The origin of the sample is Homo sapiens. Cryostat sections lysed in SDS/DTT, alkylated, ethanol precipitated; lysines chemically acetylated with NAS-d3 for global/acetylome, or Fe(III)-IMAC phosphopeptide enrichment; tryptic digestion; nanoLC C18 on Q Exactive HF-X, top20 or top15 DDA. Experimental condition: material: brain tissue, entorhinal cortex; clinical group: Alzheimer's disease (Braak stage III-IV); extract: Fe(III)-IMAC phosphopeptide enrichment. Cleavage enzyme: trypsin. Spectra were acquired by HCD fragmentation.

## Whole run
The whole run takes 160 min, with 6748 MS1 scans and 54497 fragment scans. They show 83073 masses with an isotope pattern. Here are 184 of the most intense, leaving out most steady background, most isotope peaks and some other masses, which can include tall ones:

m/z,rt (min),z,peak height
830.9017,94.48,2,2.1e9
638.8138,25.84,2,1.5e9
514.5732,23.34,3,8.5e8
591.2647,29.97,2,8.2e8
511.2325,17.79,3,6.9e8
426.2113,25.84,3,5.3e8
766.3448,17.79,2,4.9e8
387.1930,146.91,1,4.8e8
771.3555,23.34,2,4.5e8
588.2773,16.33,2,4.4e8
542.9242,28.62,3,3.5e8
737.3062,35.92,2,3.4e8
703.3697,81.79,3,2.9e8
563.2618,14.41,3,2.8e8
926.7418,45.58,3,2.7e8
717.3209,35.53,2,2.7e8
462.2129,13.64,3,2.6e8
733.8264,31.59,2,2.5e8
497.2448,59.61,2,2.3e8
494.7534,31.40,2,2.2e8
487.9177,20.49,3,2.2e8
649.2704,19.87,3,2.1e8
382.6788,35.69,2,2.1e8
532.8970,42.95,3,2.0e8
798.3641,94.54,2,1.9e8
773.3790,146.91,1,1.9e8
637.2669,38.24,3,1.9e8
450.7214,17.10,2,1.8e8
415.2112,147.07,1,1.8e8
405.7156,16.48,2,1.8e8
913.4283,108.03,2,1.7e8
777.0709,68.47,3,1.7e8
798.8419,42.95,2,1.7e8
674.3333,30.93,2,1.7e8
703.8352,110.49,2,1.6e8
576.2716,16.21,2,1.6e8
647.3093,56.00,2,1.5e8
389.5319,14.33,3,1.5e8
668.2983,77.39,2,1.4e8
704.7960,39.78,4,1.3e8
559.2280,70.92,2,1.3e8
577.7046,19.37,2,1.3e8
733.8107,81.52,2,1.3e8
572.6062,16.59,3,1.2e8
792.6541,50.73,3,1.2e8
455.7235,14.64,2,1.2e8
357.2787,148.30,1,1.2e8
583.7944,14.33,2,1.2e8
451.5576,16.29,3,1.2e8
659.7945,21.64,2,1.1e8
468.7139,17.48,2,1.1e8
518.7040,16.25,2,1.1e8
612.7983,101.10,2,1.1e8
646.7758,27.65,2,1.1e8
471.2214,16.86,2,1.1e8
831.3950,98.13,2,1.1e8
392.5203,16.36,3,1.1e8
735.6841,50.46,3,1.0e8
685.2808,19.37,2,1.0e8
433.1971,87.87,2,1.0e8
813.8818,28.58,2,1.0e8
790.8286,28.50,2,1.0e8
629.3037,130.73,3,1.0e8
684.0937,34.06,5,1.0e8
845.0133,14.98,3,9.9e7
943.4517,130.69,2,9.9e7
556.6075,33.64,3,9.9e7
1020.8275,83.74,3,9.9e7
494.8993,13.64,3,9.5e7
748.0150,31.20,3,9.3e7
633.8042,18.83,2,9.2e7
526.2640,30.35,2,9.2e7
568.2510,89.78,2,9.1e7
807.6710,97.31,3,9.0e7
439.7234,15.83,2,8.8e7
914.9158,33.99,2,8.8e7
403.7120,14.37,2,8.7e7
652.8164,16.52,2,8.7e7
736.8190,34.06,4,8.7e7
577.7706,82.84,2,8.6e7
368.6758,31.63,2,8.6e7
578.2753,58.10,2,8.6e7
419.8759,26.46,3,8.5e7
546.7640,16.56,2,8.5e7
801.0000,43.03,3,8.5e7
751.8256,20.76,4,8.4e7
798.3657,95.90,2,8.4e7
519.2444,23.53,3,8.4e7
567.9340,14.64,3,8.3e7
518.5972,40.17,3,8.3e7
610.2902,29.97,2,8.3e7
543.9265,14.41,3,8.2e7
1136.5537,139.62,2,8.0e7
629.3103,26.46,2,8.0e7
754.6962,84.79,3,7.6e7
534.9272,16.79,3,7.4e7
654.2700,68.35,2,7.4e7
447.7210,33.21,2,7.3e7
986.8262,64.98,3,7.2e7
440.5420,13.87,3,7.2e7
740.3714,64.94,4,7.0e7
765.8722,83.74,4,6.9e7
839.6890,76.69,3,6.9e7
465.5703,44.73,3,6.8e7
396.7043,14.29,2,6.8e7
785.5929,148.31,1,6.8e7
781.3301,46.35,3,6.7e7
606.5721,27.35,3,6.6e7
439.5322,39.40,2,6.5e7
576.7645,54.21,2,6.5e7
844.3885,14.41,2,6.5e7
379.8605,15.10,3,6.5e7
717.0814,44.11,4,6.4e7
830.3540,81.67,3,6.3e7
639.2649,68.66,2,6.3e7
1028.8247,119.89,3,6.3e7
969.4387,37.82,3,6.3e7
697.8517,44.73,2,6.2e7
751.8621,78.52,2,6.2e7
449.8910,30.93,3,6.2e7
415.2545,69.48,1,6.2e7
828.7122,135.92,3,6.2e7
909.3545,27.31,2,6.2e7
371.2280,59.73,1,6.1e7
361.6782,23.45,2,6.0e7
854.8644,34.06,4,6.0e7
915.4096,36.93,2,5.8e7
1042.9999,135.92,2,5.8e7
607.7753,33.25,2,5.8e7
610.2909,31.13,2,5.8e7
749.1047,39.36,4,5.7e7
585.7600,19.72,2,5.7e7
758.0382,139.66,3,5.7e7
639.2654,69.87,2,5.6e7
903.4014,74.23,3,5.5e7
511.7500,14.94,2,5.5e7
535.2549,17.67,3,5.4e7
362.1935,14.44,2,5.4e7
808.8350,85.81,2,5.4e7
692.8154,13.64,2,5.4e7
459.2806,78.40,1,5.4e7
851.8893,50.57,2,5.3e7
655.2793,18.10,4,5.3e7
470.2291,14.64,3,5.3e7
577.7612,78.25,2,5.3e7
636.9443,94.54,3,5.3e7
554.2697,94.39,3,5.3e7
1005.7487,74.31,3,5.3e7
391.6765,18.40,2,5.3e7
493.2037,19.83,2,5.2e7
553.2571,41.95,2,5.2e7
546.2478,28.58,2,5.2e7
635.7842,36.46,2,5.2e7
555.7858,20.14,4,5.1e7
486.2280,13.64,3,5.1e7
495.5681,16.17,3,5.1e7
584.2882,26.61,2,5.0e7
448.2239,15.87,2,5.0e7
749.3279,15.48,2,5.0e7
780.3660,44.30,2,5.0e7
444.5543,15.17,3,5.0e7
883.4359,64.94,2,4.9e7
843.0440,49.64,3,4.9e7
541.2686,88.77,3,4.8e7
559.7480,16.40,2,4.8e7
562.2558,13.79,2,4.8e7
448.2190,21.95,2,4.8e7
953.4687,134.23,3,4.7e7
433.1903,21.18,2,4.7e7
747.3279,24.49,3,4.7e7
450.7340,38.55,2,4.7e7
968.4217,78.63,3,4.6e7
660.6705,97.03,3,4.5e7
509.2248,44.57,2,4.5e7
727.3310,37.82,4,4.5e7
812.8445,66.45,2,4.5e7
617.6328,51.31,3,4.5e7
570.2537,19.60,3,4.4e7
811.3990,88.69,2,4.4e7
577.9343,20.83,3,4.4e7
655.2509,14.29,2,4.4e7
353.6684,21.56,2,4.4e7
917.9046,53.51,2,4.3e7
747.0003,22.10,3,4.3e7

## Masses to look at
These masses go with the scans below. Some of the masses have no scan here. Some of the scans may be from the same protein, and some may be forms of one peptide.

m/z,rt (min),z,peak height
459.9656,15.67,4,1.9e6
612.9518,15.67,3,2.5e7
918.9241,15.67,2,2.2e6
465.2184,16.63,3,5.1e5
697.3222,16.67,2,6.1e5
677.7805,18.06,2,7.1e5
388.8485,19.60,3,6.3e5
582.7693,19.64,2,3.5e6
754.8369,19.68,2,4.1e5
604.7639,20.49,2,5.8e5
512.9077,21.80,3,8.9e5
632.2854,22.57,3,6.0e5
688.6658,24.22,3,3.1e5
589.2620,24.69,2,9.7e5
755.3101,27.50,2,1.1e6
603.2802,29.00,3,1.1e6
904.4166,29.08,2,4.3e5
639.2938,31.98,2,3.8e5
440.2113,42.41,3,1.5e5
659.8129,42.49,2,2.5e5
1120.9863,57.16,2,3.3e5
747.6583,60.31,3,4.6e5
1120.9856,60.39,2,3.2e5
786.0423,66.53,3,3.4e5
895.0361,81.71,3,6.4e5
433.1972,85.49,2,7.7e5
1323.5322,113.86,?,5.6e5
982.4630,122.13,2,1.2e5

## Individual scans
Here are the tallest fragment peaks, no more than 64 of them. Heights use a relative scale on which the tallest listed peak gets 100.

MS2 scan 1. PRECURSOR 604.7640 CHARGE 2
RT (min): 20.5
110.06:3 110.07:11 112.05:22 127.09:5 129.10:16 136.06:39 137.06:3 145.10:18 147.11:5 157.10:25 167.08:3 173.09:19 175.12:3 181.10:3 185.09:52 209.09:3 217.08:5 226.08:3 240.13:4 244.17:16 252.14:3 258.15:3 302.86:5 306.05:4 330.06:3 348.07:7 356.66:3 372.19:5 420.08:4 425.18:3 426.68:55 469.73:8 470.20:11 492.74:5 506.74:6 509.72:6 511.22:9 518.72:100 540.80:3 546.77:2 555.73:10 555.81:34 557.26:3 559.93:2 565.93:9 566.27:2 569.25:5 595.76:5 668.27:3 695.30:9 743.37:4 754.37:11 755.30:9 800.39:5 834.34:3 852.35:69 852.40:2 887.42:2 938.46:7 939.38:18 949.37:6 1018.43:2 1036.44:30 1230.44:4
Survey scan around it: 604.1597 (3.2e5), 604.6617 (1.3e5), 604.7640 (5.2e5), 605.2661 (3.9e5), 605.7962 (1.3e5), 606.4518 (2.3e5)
Fragment annotation:
m/z 129.10: y1-H2O
m/z 145.10: a2
m/z 147.11: y1
m/z 157.10: internal PS-CO
m/z 167.08: internal PS-H2O
m/z 173.09: b2
m/z 185.09: internal PS
m/z 244.17: y2
m/z 252.14: b3-H2O
m/z 425.18: y3
m/z 426.68: y7²⁺
m/z 469.73: y9-H3PO4²⁺
m/z 470.20: y8²⁺
m/z 509.72: y9-H2O²⁺
m/z 518.72: y9²⁺
m/z 569.25: y10²⁺
m/z 595.76: p-H2O²⁺
m/z 668.27: y5
m/z 754.37: y7-H3PO4
m/z 755.30: y6
m/z 834.34: y7-H2O
m/z 852.35: y7
m/z 938.46: y9-H3PO4
m/z 939.38: y8
m/z 1018.43: y9-H2O
m/z 1036.44: y9
Peptide call: ATPSPSNET(ph)PK [very strong]
Source protein: Myristoylated alanine-rich C-kinase substrate (MARCKS, P29966)

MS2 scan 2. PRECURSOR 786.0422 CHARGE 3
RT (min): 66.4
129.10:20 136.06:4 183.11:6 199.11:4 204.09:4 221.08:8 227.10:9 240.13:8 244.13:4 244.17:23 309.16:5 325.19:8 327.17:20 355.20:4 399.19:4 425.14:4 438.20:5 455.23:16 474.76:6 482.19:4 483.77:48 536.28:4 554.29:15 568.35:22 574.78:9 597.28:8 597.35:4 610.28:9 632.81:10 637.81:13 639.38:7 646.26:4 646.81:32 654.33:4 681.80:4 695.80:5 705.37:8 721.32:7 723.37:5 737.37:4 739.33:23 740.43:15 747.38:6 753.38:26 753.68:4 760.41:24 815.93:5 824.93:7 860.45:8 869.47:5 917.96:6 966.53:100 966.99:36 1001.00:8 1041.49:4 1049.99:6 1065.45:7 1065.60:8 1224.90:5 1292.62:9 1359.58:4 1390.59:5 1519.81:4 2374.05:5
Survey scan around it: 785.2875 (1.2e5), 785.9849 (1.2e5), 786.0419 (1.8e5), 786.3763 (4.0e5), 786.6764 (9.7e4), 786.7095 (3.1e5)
Fragment annotation:
m/z 129.10: y1-H2O
m/z 199.11: internal EP-CO
m/z 227.10: internal EP
m/z 240.13: b3-H2O
m/z 244.13: internal DK
m/z 244.17: y2
m/z 325.19: internal PVQ
m/z 327.17: b4-H3PO4
m/z 355.20: y3-NH3
m/z 399.19: internal PETA
m/z 425.14: b4
m/z 455.23: internal PNDK
m/z 474.76: y9-H2O²⁺
m/z 483.77: y9²⁺
m/z 554.29: internal PNDKV
m/z 568.35: y5
m/z 597.28: b12-H3PO4²⁺
m/z 597.35: y11²⁺
m/z 610.28: b7-H3PO4
m/z 639.38: y6
m/z 646.26: b12²⁺
m/z 646.81: b13-H3PO4²⁺
m/z 695.80: b13²⁺
m/z 739.33: b8-H3PO4
m/z 740.43: y7
m/z 753.38: p-H3PO4³⁺
m/z 760.41: y14²⁺
m/z 815.93: y15-H2O²⁺
m/z 824.93: y15²⁺
m/z 860.45: y16²⁺
m/z 869.47: y8
m/z 917.96: y17²⁺
m/z 966.53: y9
m/z 1001.00: y19-H3PO4²⁺
m/z 1041.49: y19-NH3²⁺
m/z 1049.99: y19²⁺
m/z 1065.45: b11-H3PO4
m/z 1065.60: y10
m/z 1292.62: b13-H3PO4
m/z 1390.59: b13
m/z 1519.81: y14
Peptide call: GSIS(ph)PDAEPNDKVPETAPVQPK [very strong]
Source protein: FH1/FH2 domain-containing protein 3 (FHOD3, Q2V2M9)

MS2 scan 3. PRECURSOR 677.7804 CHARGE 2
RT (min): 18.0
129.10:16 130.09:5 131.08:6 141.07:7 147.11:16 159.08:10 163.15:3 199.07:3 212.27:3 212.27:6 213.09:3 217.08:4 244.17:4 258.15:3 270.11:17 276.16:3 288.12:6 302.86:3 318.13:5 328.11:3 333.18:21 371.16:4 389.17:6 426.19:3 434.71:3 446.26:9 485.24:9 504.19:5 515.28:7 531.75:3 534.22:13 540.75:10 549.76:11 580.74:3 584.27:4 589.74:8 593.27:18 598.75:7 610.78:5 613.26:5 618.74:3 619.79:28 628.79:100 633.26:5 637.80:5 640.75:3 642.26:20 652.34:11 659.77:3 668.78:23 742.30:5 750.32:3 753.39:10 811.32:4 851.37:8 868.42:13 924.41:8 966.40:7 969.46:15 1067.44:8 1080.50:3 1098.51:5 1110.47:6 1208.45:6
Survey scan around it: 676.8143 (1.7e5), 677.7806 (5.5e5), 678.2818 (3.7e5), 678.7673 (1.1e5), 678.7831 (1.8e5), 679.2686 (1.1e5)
Fragment annotation:
m/z 129.10: y1-H2O
m/z 130.09: y1-NH3
m/z 131.08: a2
m/z 141.07: b2-H2O
m/z 147.11: y1
m/z 159.08: b2
m/z 199.07: internal SE-H2O
m/z 217.08: internal SE
m/z 258.15: y2-H2O
m/z 270.11: b3-H2O
m/z 276.16: y2
m/z 288.12: b3
m/z 318.13: internal SET
m/z 333.18: y3
m/z 371.16: b4-H2O
m/z 389.17: b4
m/z 426.19: y7²⁺
m/z 434.71: y8-H3PO4²⁺
m/z 446.26: y4
m/z 485.24: y9-H3PO4²⁺
m/z 504.19: b5
m/z 515.28: y5-H3PO4
m/z 534.22: y9²⁺
m/z 549.76: y10-H3PO4²⁺
m/z 589.74: y10-H2O²⁺
m/z 593.27: y11-H3PO4²⁺
m/z 598.75: y10²⁺
m/z 613.26: y5
m/z 628.79: p-H3PO4²⁺
m/z 633.26: y11-H2O²⁺
m/z 642.26: y11²⁺
m/z 652.34: y6-H3PO4
m/z 668.78: p-H2O²⁺
m/z 742.30: b7
m/z 750.32: y6
m/z 753.39: y7-H3PO4
m/z 811.32: b8-H3PO4
m/z 851.37: y7
m/z 868.42: y8-H3PO4
m/z 924.41: b9-H3PO4
m/z 966.40: y8
m/z 969.46: y9-H3PO4
m/z 1067.44: y9
m/z 1098.51: y10-H3PO4
m/z 1110.47: b11-H3PO4
m/z 1208.45: b11
Peptide call: ASETDTHS(ph)IGEK [very strong]
Source protein: BCL2/adenovirus E1B 19 kDa protein-interacting protein 3 (BNIP3, Q12983)

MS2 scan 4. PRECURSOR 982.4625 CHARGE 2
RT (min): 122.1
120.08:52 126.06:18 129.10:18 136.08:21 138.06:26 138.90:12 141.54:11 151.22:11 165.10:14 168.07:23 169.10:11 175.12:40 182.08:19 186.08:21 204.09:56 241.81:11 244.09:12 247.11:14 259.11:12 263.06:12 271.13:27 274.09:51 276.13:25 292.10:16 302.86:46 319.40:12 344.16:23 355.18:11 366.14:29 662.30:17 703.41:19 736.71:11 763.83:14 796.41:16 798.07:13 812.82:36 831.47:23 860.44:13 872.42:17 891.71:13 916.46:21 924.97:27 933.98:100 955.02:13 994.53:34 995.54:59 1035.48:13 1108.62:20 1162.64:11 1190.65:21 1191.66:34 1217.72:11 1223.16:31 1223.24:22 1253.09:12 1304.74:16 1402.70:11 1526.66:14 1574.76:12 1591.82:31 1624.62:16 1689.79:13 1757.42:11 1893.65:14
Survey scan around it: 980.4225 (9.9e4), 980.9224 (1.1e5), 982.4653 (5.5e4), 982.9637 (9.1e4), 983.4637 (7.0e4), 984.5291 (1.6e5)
Fragment annotation:
m/z 120.08: imm F
m/z 136.08: imm Y
m/z 175.12: y1
m/z 259.11: b2-NH3
m/z 276.13: b2
m/z 703.41: y6
m/z 831.47: y7
m/z 872.42: b8-H3PO4
m/z 994.53: y8
m/z 1035.48: b9-H3PO4
m/z 1190.65: y10-H3PO4
Peptide call: FQDGDLT(ph)LYQSNTILR [strong]
Source protein: Glutathione S-transferase P (GSTP1, P09211)

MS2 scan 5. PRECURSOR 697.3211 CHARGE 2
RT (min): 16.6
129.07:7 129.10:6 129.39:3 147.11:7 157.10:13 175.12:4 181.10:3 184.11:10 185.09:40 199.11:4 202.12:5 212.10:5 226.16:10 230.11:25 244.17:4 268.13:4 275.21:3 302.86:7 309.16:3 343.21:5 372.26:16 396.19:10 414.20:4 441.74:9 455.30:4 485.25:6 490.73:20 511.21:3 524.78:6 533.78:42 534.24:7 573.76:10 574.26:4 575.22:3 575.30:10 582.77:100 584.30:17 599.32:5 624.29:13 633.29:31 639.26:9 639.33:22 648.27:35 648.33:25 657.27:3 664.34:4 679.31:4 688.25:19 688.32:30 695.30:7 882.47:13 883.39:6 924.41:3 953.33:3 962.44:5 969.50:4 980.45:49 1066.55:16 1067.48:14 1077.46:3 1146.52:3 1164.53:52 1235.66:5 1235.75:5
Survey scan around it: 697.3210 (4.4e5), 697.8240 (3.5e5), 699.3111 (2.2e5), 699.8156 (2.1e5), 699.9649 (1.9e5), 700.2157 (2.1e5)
Fragment annotation:
m/z 129.07: b2
m/z 129.10: y1-H2O
m/z 147.11: y1
m/z 157.10: internal PS-CO
m/z 181.10: internal TP-H2O
m/z 185.09: internal PS
m/z 199.11: internal TP
m/z 202.12: a3
m/z 212.10: b3-H2O
m/z 226.16: internal PK
m/z 230.11: b3
m/z 275.21: y2
m/z 309.16: b4-H2O
m/z 372.26: y3
m/z 396.19: b5-H2O
m/z 414.20: b5
m/z 441.74: y8-H3PO4²⁺
m/z 455.30: y4-H3PO4
m/z 485.25: y9-H3PO4²⁺
m/z 490.73: y8²⁺
m/z 533.78: y10-H3PO4²⁺
m/z 534.24: y9²⁺
m/z 573.76: y10-H2O²⁺
m/z 574.26: y10-NH3²⁺
m/z 582.77: y10²⁺
m/z 584.30: y11-H3PO4²⁺
m/z 624.29: y11-H2O²⁺
m/z 633.29: y11²⁺
m/z 648.33: p-H3PO4²⁺
m/z 688.32: p-H2O²⁺
m/z 695.30: b8-NH3
m/z 882.47: y8-H3PO4
m/z 883.39: y7
m/z 924.41: b10-H3PO4
m/z 962.44: y8-H2O
m/z 969.50: y9-H3PO4
m/z 980.45: y8
m/z 1066.55: y10-H3PO4
m/z 1067.48: y9
m/z 1146.52: y10-H2O
m/z 1164.53: y10
Peptide call: GATPSPSNET(ph)PKK [very strong]
Source protein: Myristoylated alanine-rich C-kinase substrate (MARCKS, P29966)

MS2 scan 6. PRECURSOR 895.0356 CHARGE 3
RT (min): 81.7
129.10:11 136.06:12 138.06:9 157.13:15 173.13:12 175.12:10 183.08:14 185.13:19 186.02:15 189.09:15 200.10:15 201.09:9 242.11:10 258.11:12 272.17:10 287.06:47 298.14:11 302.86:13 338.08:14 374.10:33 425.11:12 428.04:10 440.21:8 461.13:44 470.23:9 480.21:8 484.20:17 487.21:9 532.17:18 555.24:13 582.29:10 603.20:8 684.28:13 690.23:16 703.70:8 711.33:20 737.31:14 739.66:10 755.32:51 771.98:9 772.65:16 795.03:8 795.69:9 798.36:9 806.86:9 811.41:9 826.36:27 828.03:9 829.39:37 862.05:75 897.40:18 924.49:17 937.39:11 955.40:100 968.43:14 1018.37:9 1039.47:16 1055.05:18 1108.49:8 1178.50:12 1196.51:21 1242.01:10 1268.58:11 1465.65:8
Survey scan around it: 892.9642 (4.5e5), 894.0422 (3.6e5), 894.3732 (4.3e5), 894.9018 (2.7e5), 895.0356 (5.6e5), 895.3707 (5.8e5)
Fragment annotation:
m/z 183.08: b2-H2O
m/z 186.02: y1
m/z 189.09: y2-H3PO4
m/z 201.09: b2
m/z 242.11: internal PGS
m/z 258.11: internal AEG
m/z 287.06: y2
m/z 298.14: b3
m/z 374.10: y3
m/z 440.21: internal PGSPT
m/z 461.13: y4
m/z 470.23: internal PTAAE
m/z 480.21: b5-H2O
m/z 484.20: internal PAEGE
m/z 532.17: y5
m/z 555.24: b6
m/z 603.20: y6
m/z 684.28: b7
m/z 690.23: y7
m/z 737.31: b8-H2O
m/z 755.32: b8
m/z 798.36: a9
m/z 826.36: b9
m/z 937.39: b10-H2O
m/z 955.40: b10
m/z 1018.37: y11
m/z 1178.50: b13-H2O
m/z 1196.51: b13
m/z 1465.65: b16
Peptide call: EAPAEGEAAEPGSPTAAEGEAASAASSTS(ph) [moderate] or EAPAEGEAAEPGSPTAAEGEAASAASST(ph)S [very weak]
Source protein: Myristoylated alanine-rich C-kinase substrate (MARCKS, P29966)

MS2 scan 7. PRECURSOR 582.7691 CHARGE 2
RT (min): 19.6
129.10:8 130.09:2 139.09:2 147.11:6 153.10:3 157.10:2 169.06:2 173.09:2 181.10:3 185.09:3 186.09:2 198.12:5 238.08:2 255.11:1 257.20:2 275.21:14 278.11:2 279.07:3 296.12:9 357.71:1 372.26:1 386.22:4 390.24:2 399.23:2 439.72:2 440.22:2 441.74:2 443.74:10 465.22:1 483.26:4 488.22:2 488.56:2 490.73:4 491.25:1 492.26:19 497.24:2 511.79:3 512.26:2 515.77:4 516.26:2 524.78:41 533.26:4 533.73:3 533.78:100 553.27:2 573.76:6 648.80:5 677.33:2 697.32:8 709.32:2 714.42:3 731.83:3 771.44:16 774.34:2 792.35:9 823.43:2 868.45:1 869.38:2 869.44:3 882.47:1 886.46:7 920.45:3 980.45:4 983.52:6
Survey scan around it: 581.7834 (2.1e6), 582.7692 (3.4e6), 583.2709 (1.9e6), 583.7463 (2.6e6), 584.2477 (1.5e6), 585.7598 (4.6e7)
Compared with scan 5, this peptide measures about 229.10 Da lighter. Recurring here: that scan's y1, y2, y3, y8 and y8²⁺. Shifted by that mass: that scan's b5 to 185.09 (b2 here).
Fragment annotation:
m/z 129.10: y1-H2O
m/z 130.09: y1-NH3
m/z 147.11: y1
m/z 157.10: a2
m/z 185.09: b2
m/z 257.20: y2-H2O
m/z 275.21: y2
m/z 279.07: internal T(ph)P
m/z 372.26: y3
m/z 441.74: y8-H3PO4²⁺
m/z 490.73: y8²⁺
m/z 533.78: p-H3PO4²⁺
m/z 553.27: y4
m/z 573.76: p-H2O²⁺
m/z 792.35: b8-H3PO4
m/z 882.47: y8-H3PO4
m/z 920.45: b9-H3PO4
m/z 980.45: y8
Peptide call: PSPSNET(ph)PKK [strong]
Source protein: Myristoylated alanine-rich C-kinase substrate (MARCKS, P29966)

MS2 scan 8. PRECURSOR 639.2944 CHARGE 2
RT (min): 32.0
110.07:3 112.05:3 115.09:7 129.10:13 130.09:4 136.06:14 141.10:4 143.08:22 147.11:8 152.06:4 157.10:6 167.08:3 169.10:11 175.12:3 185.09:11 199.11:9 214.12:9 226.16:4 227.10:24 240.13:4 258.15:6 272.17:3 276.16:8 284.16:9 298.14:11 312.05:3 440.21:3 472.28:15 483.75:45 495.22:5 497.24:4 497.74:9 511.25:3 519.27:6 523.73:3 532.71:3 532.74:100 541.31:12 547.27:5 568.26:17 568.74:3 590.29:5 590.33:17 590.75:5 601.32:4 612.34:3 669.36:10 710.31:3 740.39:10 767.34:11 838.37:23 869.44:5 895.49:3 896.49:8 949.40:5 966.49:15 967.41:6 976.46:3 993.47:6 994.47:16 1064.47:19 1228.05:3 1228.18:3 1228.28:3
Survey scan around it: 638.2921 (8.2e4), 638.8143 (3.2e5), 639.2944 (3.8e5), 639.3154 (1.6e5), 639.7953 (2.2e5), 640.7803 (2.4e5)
Fragment annotation:
m/z 115.09: a2
m/z 129.10: y1-H2O
m/z 130.09: y1-NH3
m/z 141.10: internal AP-CO
m/z 143.08: b2
m/z 147.11: y1
m/z 169.10: internal AP
m/z 199.11: internal PE-CO
m/z 214.12: b3
m/z 227.10: internal PE
m/z 240.13: internal AAP
m/z 258.15: y2-H2O
m/z 276.16: y2
m/z 298.14: internal APE
m/z 440.21: b5
m/z 472.28: y4
m/z 483.75: y10-H3PO4²⁺
m/z 511.25: b6
m/z 519.27: y11-H3PO4²⁺
m/z 523.73: y10-H2O²⁺
m/z 532.74: y10²⁺
m/z 568.26: y11²⁺
m/z 612.34: y6-H3PO4
m/z 669.36: y7-H3PO4
m/z 710.31: y6
m/z 740.39: y8-H3PO4
m/z 767.34: y7
m/z 838.37: y8
m/z 869.44: y9-H3PO4
m/z 949.40: y9-H2O
m/z 966.49: y10-H3PO4
m/z 967.41: y9
m/z 1064.47: y10
Peptide call: AAAPEAGAS(ph)PVEK [very strong]
Source protein: Myristoylated alanine-rich C-kinase substrate (MARCKS, P29966)

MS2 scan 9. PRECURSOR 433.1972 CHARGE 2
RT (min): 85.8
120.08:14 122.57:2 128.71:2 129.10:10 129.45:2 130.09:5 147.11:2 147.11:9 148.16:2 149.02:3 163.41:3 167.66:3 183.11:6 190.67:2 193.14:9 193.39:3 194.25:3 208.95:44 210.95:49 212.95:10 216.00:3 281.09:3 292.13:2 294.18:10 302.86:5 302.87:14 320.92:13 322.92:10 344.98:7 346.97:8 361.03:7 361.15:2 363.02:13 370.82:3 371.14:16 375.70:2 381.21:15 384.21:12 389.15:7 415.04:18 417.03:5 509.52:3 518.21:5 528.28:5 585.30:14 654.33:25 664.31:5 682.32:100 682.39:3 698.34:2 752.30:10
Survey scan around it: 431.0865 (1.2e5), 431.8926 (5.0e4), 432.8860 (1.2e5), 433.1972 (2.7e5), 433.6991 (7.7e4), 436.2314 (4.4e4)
Fragment annotation:
m/z 120.08: imm F
m/z 129.10: y1-H2O
m/z 130.09: y1-NH3
m/z 147.11: y1
m/z 183.11: b2-H3PO4
m/z 281.09: b2
m/z 292.13: internal GFS
m/z 294.18: y2
m/z 381.21: y3
m/z 384.21: p-H3PO4²⁺
m/z 528.28: y4
m/z 585.30: y5
m/z 654.33: y6-H3PO4
m/z 752.30: y6
Peptide call: LS(ph)GFSFK [very strong]
Source protein: Myristoylated alanine-rich C-kinase substrate (MARCKS, P29966)

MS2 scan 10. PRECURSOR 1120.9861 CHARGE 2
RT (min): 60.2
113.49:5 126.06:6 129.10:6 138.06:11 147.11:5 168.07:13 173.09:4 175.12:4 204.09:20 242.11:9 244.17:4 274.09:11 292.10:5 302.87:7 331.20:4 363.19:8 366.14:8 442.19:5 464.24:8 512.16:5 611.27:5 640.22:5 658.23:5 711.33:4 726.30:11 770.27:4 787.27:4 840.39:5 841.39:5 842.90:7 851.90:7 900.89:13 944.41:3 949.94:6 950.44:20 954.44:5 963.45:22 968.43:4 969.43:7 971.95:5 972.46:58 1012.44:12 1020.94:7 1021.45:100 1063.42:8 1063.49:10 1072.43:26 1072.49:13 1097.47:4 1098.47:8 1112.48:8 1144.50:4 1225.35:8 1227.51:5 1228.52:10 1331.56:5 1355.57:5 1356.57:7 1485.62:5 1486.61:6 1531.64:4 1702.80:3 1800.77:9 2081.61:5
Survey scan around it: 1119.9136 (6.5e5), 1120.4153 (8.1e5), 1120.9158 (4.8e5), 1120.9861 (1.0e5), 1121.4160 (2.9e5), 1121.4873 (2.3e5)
Fragment annotation:
m/z 129.10: y1-H2O
m/z 147.11: y1
m/z 173.09: a2
m/z 244.17: y2
m/z 331.20: y3
m/z 442.19: b5
m/z 711.33: b8
m/z 968.43: b11
m/z 971.95: y22-H3PO4²⁺
m/z 1020.94: y22²⁺
m/z 1097.47: b12
m/z 1112.48: p-NH3²⁺
m/z 1144.50: y12
Peptide call: AEPGSPTAAEGEAASAASSTS(ph)SPK [very weak] or AEPGSPTAAEGEAASAASS(ph)TSSPK [very weak] or AEPGSPTAAEGEAASAAS(ph)STSSPK [very weak] or AEPGSPTAAEGEAASAASST(ph)SSPK [very weak]
Source protein: Myristoylated alanine-rich C-kinase substrate (MARCKS, P29966), if the peptide is right

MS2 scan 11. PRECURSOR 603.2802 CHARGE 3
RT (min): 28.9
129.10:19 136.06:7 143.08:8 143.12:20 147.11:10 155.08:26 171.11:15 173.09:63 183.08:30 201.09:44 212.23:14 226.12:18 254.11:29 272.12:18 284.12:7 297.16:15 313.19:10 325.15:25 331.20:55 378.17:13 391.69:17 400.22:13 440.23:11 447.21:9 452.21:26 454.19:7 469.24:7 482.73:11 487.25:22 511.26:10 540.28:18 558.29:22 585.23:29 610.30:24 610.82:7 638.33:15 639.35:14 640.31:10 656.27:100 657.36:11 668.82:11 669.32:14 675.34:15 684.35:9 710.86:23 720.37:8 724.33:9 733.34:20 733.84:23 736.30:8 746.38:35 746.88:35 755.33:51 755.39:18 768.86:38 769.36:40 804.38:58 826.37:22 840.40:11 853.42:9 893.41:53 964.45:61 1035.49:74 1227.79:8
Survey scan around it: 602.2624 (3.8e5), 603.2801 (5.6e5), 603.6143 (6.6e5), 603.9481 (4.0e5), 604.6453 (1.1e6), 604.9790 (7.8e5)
Fragment annotation:
m/z 129.10: y1-H2O
m/z 143.08: internal AA
m/z 143.12: internal AV-CO
m/z 147.11: y1
m/z 155.08: internal PG
m/z 171.11: internal AV
m/z 173.09: a2
m/z 183.08: b2-H2O
m/z 201.09: b2
m/z 254.11: b3-H2O
m/z 272.12: b3
m/z 284.12: internal PGE
m/z 313.19: y3-H2O
m/z 325.15: b4-H2O
m/z 331.20: y3
m/z 378.17: y7²⁺
m/z 391.69: b8²⁺
m/z 400.22: y4-H3PO4
m/z 440.23: internal ERPG
m/z 447.21: b9-H2O²⁺
m/z 454.19: b5-H2O
m/z 482.73: b10-H2O²⁺
m/z 487.25: y5-H3PO4
m/z 558.29: y6-H3PO4
m/z 585.23: y5
m/z 610.30: b6-H2O
m/z 656.27: y6
m/z 657.36: y7-H3PO4
m/z 668.82: y13²⁺
m/z 669.32: y13²⁺ isotope
m/z 684.35: y14-H3PO4²⁺
m/z 724.33: y14-H2O²⁺
m/z 733.34: y14²⁺
m/z 733.84: y14²⁺ isotope
m/z 755.33: y7
m/z 755.39: y16-H3PO4²⁺
m/z 768.86: y15²⁺
m/z 769.36: y15²⁺ isotope
m/z 804.38: y16²⁺
m/z 826.37: y8
m/z 893.41: b9-H2O
m/z 964.45: b10-H2O
m/z 1035.49: b11-H2O
Peptide call: EAAAERPGEAAVASS(ph)PSK [strong]
Source protein: Myristoylated alanine-rich C-kinase substrate (MARCKS, P29966)

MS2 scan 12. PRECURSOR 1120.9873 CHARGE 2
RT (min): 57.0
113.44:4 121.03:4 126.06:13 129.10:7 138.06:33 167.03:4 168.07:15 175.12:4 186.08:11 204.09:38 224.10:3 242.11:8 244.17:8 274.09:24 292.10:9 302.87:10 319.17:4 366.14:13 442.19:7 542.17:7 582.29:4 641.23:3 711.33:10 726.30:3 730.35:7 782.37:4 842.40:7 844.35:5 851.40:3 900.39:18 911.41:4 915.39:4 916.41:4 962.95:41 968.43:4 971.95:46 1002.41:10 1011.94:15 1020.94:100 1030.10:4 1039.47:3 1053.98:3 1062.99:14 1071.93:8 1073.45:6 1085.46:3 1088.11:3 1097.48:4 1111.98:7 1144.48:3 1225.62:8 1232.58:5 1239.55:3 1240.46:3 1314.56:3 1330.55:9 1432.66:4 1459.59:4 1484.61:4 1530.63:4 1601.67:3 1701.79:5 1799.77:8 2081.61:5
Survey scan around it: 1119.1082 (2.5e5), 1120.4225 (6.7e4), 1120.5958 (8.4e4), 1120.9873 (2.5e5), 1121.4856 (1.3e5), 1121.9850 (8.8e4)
Fragment annotation:
m/z 129.10: y1-H2O
m/z 224.10: internal PGS-H2O
m/z 242.11: internal PGS
m/z 244.17: y2
m/z 442.19: b5
m/z 711.33: b8
m/z 782.37: b9
m/z 844.35: y8
m/z 851.40: y19-H3PO4²⁺
m/z 900.39: y19²⁺
m/z 911.41: b10
m/z 915.39: y9
m/z 968.43: b11
m/z 971.95: y22-H3PO4²⁺
m/z 1002.41: y10
m/z 1011.94: y22-H2O²⁺
m/z 1020.94: y22²⁺
m/z 1073.45: y11
m/z 1085.46: y23²⁺
m/z 1097.48: b12
m/z 1111.98: p-H2O²⁺
m/z 1144.48: y12
m/z 1232.58: y14-H3PO4
m/z 1239.55: b14
m/z 1330.55: y14
m/z 1432.66: y16-H3PO4
m/z 1459.59: y15
m/z 1530.63: y16
m/z 1601.67: y17
m/z 1701.79: y19-H3PO4
m/z 1799.77: y19
Peptide call: AEPGSPTAAEGEAASAASSTSS(ph)PK [weak] or AEPGSPTAAEGEAASAASSTS(ph)SPK [very weak] or AEPGSPTAAEGEAASAASS(ph)TSSPK [very weak] or AEPGSPTAAEGEAASAASST(ph)SSPK [very weak]
Source protein: Myristoylated alanine-rich C-kinase substrate (MARCKS, P29966)

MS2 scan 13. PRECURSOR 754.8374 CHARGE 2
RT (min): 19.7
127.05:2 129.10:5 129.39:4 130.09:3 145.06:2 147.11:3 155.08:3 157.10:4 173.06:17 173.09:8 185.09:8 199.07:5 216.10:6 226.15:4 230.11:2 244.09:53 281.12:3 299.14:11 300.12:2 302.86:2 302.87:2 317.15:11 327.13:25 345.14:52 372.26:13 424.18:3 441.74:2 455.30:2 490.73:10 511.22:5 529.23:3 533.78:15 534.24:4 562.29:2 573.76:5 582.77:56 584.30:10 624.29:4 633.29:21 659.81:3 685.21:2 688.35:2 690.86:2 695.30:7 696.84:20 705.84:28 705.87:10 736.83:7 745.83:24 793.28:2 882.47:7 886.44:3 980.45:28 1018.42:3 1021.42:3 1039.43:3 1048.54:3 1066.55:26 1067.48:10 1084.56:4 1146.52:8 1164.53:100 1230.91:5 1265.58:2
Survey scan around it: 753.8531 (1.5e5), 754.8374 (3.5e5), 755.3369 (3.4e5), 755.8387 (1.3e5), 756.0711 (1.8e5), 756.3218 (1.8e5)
Relative to scan 5, this peptide measures about 115.03 Da heavier. Shared peaks include scan 5's y3, y8, y8²⁺, y9, y9²⁺, y10, y10²⁺ and y11²⁺. Shifted by that mass: scan 5's b2 to 244.09 (b3 here), b3 to 345.14 (b4 here), b5 to 529.23 (b6 here).
Fragment annotation:
m/z 129.10: y1-H2O
m/z 130.09: y1-NH3
m/z 145.06: a2
m/z 147.11: y1
m/z 155.08: internal AT-H2O
m/z 157.10: internal PS-CO
m/z 173.06: b2
m/z 173.09: internal AT
m/z 185.09: internal PS
m/z 216.10: a3
m/z 226.15: internal PK
m/z 230.11: internal GAT
m/z 244.09: b3
m/z 281.12: internal PSN-H2O
m/z 299.14: internal PSN
m/z 317.15: a4
m/z 327.13: b4-H2O
m/z 345.14: b4
m/z 372.26: y3
m/z 424.18: b5-H2O
m/z 441.74: y8-H3PO4²⁺
m/z 455.30: y4-H3PO4
m/z 490.73: y8²⁺
m/z 511.22: b6-H2O
m/z 529.23: b6
m/z 533.78: y10-H3PO4²⁺
m/z 534.24: y9²⁺
m/z 573.76: y10-H2O²⁺
m/z 582.77: y10²⁺
m/z 584.30: y11-H3PO4²⁺
m/z 624.29: y11-H2O²⁺
m/z 633.29: y11²⁺
m/z 659.81: y12-H2O²⁺
m/z 695.30: b8-H2O
m/z 705.84: p-H3PO4²⁺
m/z 745.83: p-H2O²⁺
m/z 882.47: y8-H3PO4
m/z 980.45: y8
m/z 1039.43: b11-H3PO4
m/z 1066.55: y10-H3PO4
m/z 1067.48: y9
m/z 1146.52: y10-H2O
m/z 1164.53: y10
m/z 1265.58: y11
Peptide call: DGATPSPSNET(ph)PKK [moderate] or DGATPSPS(ph)NETPKK [very weak]
Source protein: Myristoylated alanine-rich C-kinase substrate (MARCKS, P29966)

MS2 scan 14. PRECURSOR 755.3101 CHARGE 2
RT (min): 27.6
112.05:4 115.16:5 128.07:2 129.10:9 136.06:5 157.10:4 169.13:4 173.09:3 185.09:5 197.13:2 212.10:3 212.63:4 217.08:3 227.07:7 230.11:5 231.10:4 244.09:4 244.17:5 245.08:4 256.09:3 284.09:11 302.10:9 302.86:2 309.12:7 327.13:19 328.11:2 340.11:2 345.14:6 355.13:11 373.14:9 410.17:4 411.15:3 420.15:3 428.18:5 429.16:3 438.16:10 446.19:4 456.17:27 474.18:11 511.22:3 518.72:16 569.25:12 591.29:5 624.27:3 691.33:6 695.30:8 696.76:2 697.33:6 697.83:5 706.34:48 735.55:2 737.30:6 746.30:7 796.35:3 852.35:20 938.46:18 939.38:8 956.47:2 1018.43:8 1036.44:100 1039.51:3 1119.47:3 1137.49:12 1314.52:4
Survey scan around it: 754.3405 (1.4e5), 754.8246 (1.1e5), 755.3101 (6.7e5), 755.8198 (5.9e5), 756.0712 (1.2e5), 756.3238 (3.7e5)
Relative to scan 1, this peptide measures about 301.09 Da heavier. The peaks in common include scan 1's y2, y7, y8, y9, y9²⁺ and y10²⁺. Moved by the same mass: scan 1's b2 to 474.18 (b5 here).
Fragment annotation:
m/z 129.10: y1-H2O
m/z 157.10: internal PS-CO
m/z 173.09: internal AT
m/z 185.09: internal PS
m/z 212.10: internal GAT-H2O
m/z 217.08: a2
m/z 227.07: b2-H2O
m/z 230.11: internal GAT
m/z 244.09: internal NE
m/z 244.17: y2
m/z 245.08: b2
m/z 284.09: b3-H2O
m/z 302.10: b3
m/z 345.14: a4
m/z 355.13: b4-H2O
m/z 373.14: b4
m/z 428.18: internal PSNE
m/z 446.19: a5
m/z 456.17: b5-H2O
m/z 474.18: b5
m/z 518.72: y9²⁺
m/z 569.25: y10²⁺
m/z 624.27: y12-H2O²⁺
m/z 746.30: p-H2O²⁺
m/z 852.35: y7
m/z 938.46: y9-H3PO4
m/z 939.38: y8
m/z 1018.43: y9-H2O
m/z 1036.44: y9
m/z 1039.51: y10-H3PO4
m/z 1119.47: y10-H2O
m/z 1137.49: y10
Peptide call: EDGATPSPSNET(ph)PK [strong] or EDGATPSPS(ph)NETPK [very weak]
Source protein: Myristoylated alanine-rich C-kinase substrate (MARCKS, P29966)

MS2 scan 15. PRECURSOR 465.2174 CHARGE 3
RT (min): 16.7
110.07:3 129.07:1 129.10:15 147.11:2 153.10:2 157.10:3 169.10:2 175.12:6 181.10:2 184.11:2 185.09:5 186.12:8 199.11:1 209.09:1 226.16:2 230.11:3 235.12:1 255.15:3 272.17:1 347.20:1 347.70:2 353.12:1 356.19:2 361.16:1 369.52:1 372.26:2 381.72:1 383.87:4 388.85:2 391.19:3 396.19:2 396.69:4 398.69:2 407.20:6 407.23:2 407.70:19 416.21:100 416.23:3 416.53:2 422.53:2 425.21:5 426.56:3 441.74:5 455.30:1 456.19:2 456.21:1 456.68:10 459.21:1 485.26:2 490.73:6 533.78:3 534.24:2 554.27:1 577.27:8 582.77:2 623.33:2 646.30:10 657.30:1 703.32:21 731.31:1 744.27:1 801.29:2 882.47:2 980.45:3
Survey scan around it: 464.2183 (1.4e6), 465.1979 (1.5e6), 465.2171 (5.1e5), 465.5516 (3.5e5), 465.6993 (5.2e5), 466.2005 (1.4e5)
The same neutral mass as scan 5, in a different charge state and at about the same time. Shared peaks include that scan's b2, b3, y1, y3, y8, y8²⁺, y9²⁺ and y10²⁺.
Fragment annotation:
m/z 129.07: b2
m/z 129.10: y1-H2O
m/z 147.11: y1
m/z 230.11: b3
m/z 372.26: y3
m/z 388.85: y10³⁺
m/z 396.19: b5-H2O
m/z 422.53: y11³⁺
m/z 441.74: y8-H3PO4²⁺
m/z 455.30: y4-H3PO4
m/z 459.21: p-H2O³⁺
m/z 485.26: y9-H3PO4²⁺
m/z 490.73: y8²⁺
m/z 533.78: y10-H3PO4²⁺
m/z 534.24: y9²⁺
m/z 582.77: y10²⁺
m/z 882.47: y8-H3PO4
m/z 980.45: y8
Peptide call: GATPSPSNET(ph)PKK [moderate] or GATPSPS(ph)NETPKK [very weak]
Source protein: Myristoylated alanine-rich C-kinase substrate (MARCKS, P29966)

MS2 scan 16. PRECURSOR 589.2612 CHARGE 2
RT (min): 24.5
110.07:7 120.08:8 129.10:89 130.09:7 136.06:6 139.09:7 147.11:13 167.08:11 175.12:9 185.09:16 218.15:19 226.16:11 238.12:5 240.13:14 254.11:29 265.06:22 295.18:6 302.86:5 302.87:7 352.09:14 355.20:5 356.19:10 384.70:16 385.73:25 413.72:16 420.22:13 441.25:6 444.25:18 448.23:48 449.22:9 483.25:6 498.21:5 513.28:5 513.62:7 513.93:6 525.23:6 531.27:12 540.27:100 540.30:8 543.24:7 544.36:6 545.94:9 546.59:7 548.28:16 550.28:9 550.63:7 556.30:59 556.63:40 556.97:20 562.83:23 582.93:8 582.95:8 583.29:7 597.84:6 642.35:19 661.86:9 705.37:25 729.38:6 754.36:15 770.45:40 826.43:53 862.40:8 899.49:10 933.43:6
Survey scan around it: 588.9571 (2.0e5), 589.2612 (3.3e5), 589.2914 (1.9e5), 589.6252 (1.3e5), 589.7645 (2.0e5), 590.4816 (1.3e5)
Fragment annotation:
m/z 129.10: y1-H2O
m/z 130.09: y1-NH3
m/z 147.11: y1
m/z 167.08: b2-H2O
m/z 185.09: b2
m/z 218.15: y2
m/z 254.11: b3-H3PO4
m/z 352.09: b3
m/z 356.19: y7-H2O²⁺
m/z 413.72: y8²⁺
m/z 444.25: y4
m/z 448.23: y9-H3PO4²⁺
m/z 540.27: p-H3PO4²⁺
m/z 642.35: y6
m/z 729.38: y7
m/z 826.43: y8
m/z 862.40: b9-H3PO4
m/z 933.43: b10-H3PO4
Peptide call: SPS(ph)PSPTPEAK [strong] or S(ph)PSPSPTPEAK [very weak]
Source protein: SWI/SNF complex subunit SMARCC2 (SMARCC2, Q8TAQ2)

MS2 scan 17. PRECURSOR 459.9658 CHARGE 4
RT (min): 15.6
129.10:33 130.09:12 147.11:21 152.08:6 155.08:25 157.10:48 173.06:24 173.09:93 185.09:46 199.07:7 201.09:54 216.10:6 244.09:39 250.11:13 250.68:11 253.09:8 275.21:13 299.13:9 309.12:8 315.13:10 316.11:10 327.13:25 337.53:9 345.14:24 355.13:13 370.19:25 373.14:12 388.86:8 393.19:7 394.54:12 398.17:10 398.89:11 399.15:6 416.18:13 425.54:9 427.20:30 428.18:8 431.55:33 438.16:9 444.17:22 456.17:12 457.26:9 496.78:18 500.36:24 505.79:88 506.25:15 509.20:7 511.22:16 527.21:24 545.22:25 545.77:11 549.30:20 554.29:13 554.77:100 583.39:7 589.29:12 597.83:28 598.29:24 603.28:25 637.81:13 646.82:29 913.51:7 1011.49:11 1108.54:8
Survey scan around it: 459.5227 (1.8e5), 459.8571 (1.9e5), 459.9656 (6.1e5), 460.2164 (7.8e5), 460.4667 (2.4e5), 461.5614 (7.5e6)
Fragment annotation:
m/z 129.10: y1-H2O
m/z 130.09: y1-NH3
m/z 147.11: y1
m/z 157.10: internal PS-CO
m/z 173.06: internal DG
m/z 173.09: a2
m/z 185.09: internal PS
m/z 201.09: b2
m/z 216.10: internal NE-CO
m/z 244.09: internal NE
m/z 250.68: y4²⁺
m/z 275.21: y2
m/z 299.13: internal PSN
m/z 316.11: b3
m/z 345.14: a4
m/z 355.13: b4-H2O
m/z 370.19: y9³⁺
m/z 373.14: b4
m/z 416.18: a5
m/z 428.18: internal PSNE
m/z 431.55: y11³⁺
m/z 444.17: b5
m/z 457.26: y8-H3PO4²⁺
m/z 500.36: y4
m/z 505.79: y9-H3PO4²⁺
m/z 506.25: y8²⁺
m/z 527.21: b6-H2O
m/z 545.22: b6
m/z 545.77: y9-H2O²⁺
m/z 549.30: y10-H3PO4²⁺
m/z 554.77: y9²⁺
m/z 583.39: y5-H3PO4
m/z 589.29: y10-H2O²⁺
m/z 597.83: y11-H3PO4²⁺
m/z 598.29: y10²⁺
m/z 637.81: y11-H2O²⁺
m/z 646.82: y11²⁺
m/z 913.51: y8-H3PO4
m/z 1011.49: y8
m/z 1108.54: y9
Peptide call: AEDGATPSPSNET(ph)PKKK [strong] or AEDGATPSPS(ph)NETPKKK [very weak]
Source protein: Myristoylated alanine-rich C-kinase substrate (MARCKS, P29966)

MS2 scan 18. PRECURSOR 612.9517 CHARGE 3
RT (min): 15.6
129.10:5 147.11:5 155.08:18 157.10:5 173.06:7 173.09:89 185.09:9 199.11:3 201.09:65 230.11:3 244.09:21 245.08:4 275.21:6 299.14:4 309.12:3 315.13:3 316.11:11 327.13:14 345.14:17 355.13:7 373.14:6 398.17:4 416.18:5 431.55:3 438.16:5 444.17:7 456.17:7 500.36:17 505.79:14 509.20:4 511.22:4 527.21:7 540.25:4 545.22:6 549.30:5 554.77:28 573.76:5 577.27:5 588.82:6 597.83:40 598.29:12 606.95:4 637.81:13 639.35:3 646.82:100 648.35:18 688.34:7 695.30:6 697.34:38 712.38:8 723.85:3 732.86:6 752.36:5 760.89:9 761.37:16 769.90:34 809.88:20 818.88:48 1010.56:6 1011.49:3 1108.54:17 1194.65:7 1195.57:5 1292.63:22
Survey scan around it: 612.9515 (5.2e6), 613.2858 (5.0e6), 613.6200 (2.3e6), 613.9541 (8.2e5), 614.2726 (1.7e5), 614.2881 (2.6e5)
Same neutral mass as scan 17, at another charge and at about the same time. The peaks in common include scan 17's y1, y2, y4, y8, y9, y9²⁺, y10²⁺ and y11²⁺.
Fragment annotation:
m/z 129.10: y1-H2O
m/z 147.11: y1
m/z 157.10: internal PS-CO
m/z 173.06: internal DG
m/z 173.09: a2
m/z 185.09: internal PS
m/z 199.11: internal TP
m/z 201.09: b2
m/z 230.11: internal GAT
m/z 244.09: internal NE
m/z 245.08: internal ED
m/z 275.21: y2
m/z 299.14: internal PSN
m/z 316.11: b3
m/z 345.14: a4
m/z 355.13: b4-H2O
m/z 373.14: b4
m/z 416.18: a5
m/z 444.17: b5
m/z 500.36: y4
m/z 505.79: y9-H3PO4²⁺
m/z 527.21: b6-H2O
m/z 545.22: b6
m/z 549.30: y10-H3PO4²⁺
m/z 554.77: y9²⁺
m/z 597.83: y11-H3PO4²⁺
m/z 598.29: y10²⁺
m/z 606.95: p-H2O³⁺
m/z 637.81: y11-H2O²⁺
m/z 646.82: y11²⁺
m/z 648.35: y12-H3PO4²⁺
m/z 688.34: y12-H2O²⁺
m/z 697.34: y12²⁺
m/z 712.38: y14-H3PO4²⁺
m/z 723.85: y13-H2O²⁺
m/z 732.86: y13²⁺
m/z 752.36: y14-H2O²⁺
m/z 761.37: y14²⁺
m/z 769.90: y15-H3PO4²⁺
m/z 809.88: y15-H2O²⁺
m/z 818.88: y15²⁺
m/z 1010.56: y9-H3PO4
m/z 1011.49: y8
m/z 1108.54: y9
m/z 1194.65: y11-H3PO4
m/z 1195.57: y10
m/z 1292.63: y11
Peptide call: AEDGATPSPSNET(ph)PKKK [strong] or AEDGATPSPS(ph)NETPKKK [very weak]
Source protein: Myristoylated alanine-rich C-kinase substrate (MARCKS, P29966)

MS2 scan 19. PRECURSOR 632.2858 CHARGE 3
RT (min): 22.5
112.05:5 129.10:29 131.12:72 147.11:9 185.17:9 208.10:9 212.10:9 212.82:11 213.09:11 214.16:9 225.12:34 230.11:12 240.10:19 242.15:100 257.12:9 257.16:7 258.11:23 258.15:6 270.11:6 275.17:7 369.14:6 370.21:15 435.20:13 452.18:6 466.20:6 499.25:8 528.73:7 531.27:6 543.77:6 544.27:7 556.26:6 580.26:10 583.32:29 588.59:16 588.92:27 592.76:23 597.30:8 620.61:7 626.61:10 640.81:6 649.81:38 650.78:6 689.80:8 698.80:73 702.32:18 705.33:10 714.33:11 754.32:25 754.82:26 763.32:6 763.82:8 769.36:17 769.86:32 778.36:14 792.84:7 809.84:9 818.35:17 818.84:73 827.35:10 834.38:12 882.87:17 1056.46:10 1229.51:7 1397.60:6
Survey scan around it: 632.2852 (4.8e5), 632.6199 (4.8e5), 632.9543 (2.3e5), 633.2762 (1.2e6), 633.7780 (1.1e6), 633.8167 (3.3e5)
Fragment annotation:
m/z 129.10: y1-H2O
m/z 147.11: y1
m/z 213.09: internal PD
m/z 214.16: a2
m/z 225.12: b2-NH3
m/z 230.11: internal QE-CO
m/z 240.10: internal QE-H2O
m/z 242.15: b2
m/z 257.12: internal QQ
m/z 257.16: y2-H2O
m/z 258.11: internal QE
m/z 258.15: y2-NH3
m/z 270.11: internal PDG
m/z 275.17: y2
m/z 370.21: b3
m/z 435.20: y3
m/z 499.25: b4
m/z 528.73: y9²⁺
m/z 543.77: y11-H3PO4²⁺
m/z 544.27: y11-H3PO4²⁺ isotope
m/z 592.76: y11²⁺
m/z 626.61: p-NH3³⁺
m/z 649.81: y13-H3PO4²⁺
m/z 689.80: y13-H2O²⁺
m/z 698.80: y13²⁺
m/z 702.32: y6-H3PO4
m/z 714.33: y14-H3PO4²⁺
m/z 754.32: y14-H2O²⁺
m/z 754.82: y14-H2O²⁺ isotope
m/z 763.32: y14²⁺
m/z 763.82: y14²⁺ isotope
m/z 778.36: y15-H3PO4²⁺
m/z 818.35: y15-H2O²⁺
m/z 818.84: y15-NH3²⁺
m/z 827.35: y15²⁺
m/z 882.87: y16-NH3²⁺
m/z 1056.46: y9
Peptide call: LQQEPDGAGAKS(ph)PTC(cam)QK [strong] or LQQEPDGAGAKSPT(ph)C(cam)QK [very weak]
Source protein: Diacylglycerol kinase zeta (DGKZ, Q13574)

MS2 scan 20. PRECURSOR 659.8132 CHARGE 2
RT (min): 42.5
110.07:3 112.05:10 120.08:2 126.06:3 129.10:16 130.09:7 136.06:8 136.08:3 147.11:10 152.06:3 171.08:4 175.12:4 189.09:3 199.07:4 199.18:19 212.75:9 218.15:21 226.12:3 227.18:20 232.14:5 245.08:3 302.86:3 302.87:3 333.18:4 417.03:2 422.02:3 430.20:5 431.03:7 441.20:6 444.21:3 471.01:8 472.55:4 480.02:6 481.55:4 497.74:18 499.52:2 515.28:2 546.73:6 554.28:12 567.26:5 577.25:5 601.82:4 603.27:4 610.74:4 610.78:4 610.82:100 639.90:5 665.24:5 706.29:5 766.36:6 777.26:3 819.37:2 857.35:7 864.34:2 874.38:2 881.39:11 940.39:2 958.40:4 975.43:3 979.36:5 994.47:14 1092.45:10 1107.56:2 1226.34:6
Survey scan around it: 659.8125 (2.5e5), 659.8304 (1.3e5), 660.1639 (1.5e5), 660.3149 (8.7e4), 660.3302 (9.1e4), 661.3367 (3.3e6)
Fragment annotation:
m/z 110.07: imm H
m/z 175.12: y1
m/z 199.18: a2
m/z 227.18: b2
m/z 232.14: y2
m/z 430.20: y4-H3PO4
m/z 441.20: y8-H3PO4²⁺
m/z 497.74: y9-H3PO4²⁺
m/z 546.73: y9²⁺
m/z 554.28: y10-H3PO4²⁺
m/z 567.26: y5-H3PO4
m/z 603.27: y10²⁺
m/z 610.82: p-H3PO4²⁺
m/z 665.24: y5
m/z 766.36: y7-H3PO4
m/z 864.34: y7
m/z 881.39: y8-H3PO4
m/z 979.36: y8
m/z 994.47: y9-H3PO4
m/z 1092.45: y9
m/z 1107.56: y10-H3PO4
Peptide call: ILLDAQHES(ph)GR [very strong]
Source protein: BCL2/adenovirus E1B 19 kDa protein-interacting protein 3 (BNIP3, Q12983)

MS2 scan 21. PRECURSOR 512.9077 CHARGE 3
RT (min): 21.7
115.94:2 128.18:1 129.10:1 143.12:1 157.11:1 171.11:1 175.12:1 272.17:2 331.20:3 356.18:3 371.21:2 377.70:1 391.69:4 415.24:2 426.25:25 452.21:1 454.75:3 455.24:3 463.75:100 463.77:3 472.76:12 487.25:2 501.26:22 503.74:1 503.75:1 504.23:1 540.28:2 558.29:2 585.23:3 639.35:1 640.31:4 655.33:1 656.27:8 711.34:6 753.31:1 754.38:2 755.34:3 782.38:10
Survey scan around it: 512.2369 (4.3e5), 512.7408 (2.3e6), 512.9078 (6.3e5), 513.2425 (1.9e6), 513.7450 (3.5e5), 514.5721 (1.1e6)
Relative to scan 11, this peptide measures about 271.12 Da lighter. Recurring here: scan 11's y3, y5, y6 and y7.
Fragment annotation:
m/z 129.10: y1-H2O
m/z 331.20: y3
m/z 356.18: b7²⁺
m/z 391.69: b8²⁺
m/z 487.25: y5-H3PO4
m/z 558.29: y6-H3PO4
m/z 585.23: y5
m/z 640.31: b6
m/z 656.27: y6
m/z 711.34: b7
m/z 754.38: a8
m/z 755.34: y7
m/z 782.38: b8
Peptide call: AERPGEAAVASS(ph)PSK [moderate] or AERPGEAAVAS(ph)SPSK [very weak]
Source protein: Myristoylated alanine-rich C-kinase substrate (MARCKS, P29966)

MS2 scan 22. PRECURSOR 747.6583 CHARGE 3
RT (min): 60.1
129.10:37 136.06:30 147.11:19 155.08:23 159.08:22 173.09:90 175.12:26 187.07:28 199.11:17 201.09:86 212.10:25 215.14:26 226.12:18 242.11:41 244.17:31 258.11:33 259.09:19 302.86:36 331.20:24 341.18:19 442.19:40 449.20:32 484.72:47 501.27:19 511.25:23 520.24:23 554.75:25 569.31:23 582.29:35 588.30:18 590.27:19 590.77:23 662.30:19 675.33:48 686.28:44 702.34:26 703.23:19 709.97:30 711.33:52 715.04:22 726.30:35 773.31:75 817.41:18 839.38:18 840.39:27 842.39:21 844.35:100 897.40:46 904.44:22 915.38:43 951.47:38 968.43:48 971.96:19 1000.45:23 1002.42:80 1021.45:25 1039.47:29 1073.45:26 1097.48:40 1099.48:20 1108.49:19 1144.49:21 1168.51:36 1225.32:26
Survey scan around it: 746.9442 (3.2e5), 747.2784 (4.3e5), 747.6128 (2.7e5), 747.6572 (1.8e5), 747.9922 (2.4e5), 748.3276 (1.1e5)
Fragment annotation:
m/z 129.10: y1-H2O
m/z 147.11: y1
m/z 155.08: internal PG
m/z 159.08: internal AS
m/z 173.09: a2
m/z 187.07: internal EG
m/z 199.11: internal PT
m/z 201.09: b2
m/z 242.11: internal PGS
m/z 244.17: y2
m/z 258.11: internal AEG
m/z 331.20: y3
m/z 341.18: internal PTAA
m/z 442.19: b5
m/z 501.27: y5-H3PO4
m/z 511.25: internal PGSPTA
m/z 588.30: y6-H3PO4
m/z 675.33: y7-H3PO4
m/z 686.28: y6
m/z 711.33: b8
m/z 773.31: y7
m/z 817.41: y9-H3PO4
m/z 844.35: y8
m/z 904.44: y10-H3PO4
m/z 915.38: y9
m/z 968.43: b11
m/z 971.96: y22-H3PO4²⁺
m/z 1002.42: y10
m/z 1073.45: y11
m/z 1097.48: b12
m/z 1144.49: y12
m/z 1168.51: b13
Peptide call: AEPGSPTAAEGEAASAASSTS(ph)SPK [moderate] or AEPGSPTAAEGEAASAASST(ph)SSPK [very weak] or AEPGSPTAAEGEAASAASSTSS(ph)PK [very weak]
Source protein: Myristoylated alanine-rich C-kinase substrate (MARCKS, P29966)

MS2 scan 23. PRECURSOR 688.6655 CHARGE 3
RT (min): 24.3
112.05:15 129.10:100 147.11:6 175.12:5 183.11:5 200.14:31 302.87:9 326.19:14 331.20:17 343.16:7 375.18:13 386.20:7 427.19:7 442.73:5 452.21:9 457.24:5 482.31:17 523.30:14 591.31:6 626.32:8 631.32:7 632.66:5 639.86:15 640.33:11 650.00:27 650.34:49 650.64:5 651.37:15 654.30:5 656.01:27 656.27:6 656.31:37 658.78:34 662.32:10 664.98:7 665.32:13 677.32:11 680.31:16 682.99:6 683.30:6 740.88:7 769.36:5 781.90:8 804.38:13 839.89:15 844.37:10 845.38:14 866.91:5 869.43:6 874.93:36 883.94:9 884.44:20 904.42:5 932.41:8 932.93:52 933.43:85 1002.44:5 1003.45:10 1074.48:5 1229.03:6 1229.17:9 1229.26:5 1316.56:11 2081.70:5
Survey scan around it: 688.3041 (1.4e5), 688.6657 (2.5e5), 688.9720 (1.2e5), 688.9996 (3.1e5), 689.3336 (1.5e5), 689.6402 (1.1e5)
Against scan 11, the neutral mass is about 256.16 Da heavier. Recurring here: that scan's y1, y3, y6 and y16²⁺. Shifted by that mass: scan 11's b2 to 457.24 (b5 here).
Fragment annotation:
m/z 129.10: y1-H2O
m/z 147.11: y1
m/z 183.11: b2-NH3
m/z 200.14: b2
m/z 331.20: y3
m/z 343.16: internal EAAA
m/z 386.20: b4
m/z 442.73: b9²⁺
m/z 457.24: b5
m/z 656.01: p-H3PO4³⁺
m/z 656.27: y6
m/z 664.98: y20³⁺
m/z 665.32: y20³⁺ isotope
m/z 682.99: p-NH3³⁺
m/z 804.38: y16²⁺
m/z 839.89: y17²⁺
m/z 883.94: y19-H3PO4²⁺
m/z 904.42: y18²⁺
m/z 932.93: y19²⁺
m/z 933.43: y19²⁺ isotope
Peptide call: AKGEAAAERPGEAAVASS(ph)PSK [moderate] or AKGEAAAERPGEAAVAS(ph)SPSK [very weak]
Source protein: Myristoylated alanine-rich C-kinase substrate (MARCKS, P29966)

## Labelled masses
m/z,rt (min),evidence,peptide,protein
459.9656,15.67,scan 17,AEDGATPSPSNET(ph)PKKK (site uncertain),MARCKS
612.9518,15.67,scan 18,AEDGATPSPSNET(ph)PKKK (site uncertain),MARCKS
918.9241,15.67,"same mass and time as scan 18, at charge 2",AEDGATPSPSNET(ph)PKKK (site uncertain),MARCKS
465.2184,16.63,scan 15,GATPSPSNET(ph)PKK (site uncertain),MARCKS
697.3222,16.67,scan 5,GATPSPSNET(ph)PKK,MARCKS
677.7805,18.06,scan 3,ASETDTHS(ph)IGEK,BNIP3
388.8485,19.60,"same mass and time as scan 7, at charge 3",PSPSNET(ph)PKK,MARCKS
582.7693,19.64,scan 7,PSPSNET(ph)PKK,MARCKS
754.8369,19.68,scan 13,DGATPSPSNET(ph)PKK (site uncertain),MARCKS
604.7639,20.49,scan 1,ATPSPSNET(ph)PK,MARCKS
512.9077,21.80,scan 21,AERPGEAAVASS(ph)PSK (site uncertain),MARCKS
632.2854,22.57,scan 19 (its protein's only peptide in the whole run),LQQEPDGAGAKS(ph)PTC(cam)QK (site uncertain),DGKZ (rests on one peptide)
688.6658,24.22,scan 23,AKGEAAAERPGEAAVASS(ph)PSK (site uncertain),MARCKS
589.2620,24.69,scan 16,SPS(ph)PSPTPEAK (site uncertain),SMARCC2
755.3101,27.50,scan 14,EDGATPSPSNET(ph)PK (site uncertain),MARCKS
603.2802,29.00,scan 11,EAAAERPGEAAVASS(ph)PSK,MARCKS
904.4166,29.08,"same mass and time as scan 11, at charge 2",EAAAERPGEAAVASS(ph)PSK,MARCKS
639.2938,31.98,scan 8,AAAPEAGAS(ph)PVEK,MARCKS
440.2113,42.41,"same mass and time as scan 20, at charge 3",ILLDAQHES(ph)GR,BNIP3
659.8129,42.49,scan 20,ILLDAQHES(ph)GR,BNIP3
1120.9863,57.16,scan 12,AEPGSPTAAEGEAASAASSTSS(ph)PK (site uncertain),MARCKS
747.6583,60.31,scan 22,AEPGSPTAAEGEAASAASSTS(ph)SPK (site uncertain),MARCKS
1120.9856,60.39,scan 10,AEPGSPTAAEGEAASAASSTS(ph)SPK (only a guess),"MARCKS, if the peptide is right"
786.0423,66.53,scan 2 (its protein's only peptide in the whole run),GSIS(ph)PDAEPNDKVPETAPVQPK,FHOD3 (rests on one peptide)
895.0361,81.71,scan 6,EAPAEGEAAEPGSPTAAEGEAASAASSTS(ph) (site uncertain),MARCKS
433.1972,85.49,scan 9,LS(ph)GFSFK,MARCKS
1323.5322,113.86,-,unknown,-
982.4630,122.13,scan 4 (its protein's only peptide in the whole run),FQDGDLT(ph)LYQSNTILR,GSTP1 (rests on one peptide)

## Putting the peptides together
- Scans 1, 5, 6, 7, 8, 9, 11, 12, 13, 14, 15, 17, 18, 21, 22 and 23: 13 peptides of Myristoylated alanine-rich C-kinase substrate (MARCKS, P29966). These scans cover residues 10-30, 93-154 and 166-172 of its 332 residues. Scan 10 may belong here too.
- Scans 3 and 20: 2 peptides of BCL2/adenovirus E1B 19 kDa protein-interacting protein 3 (BNIP3, Q12983). These scans cover residues 46-56 and 79-90 of its 194 residues.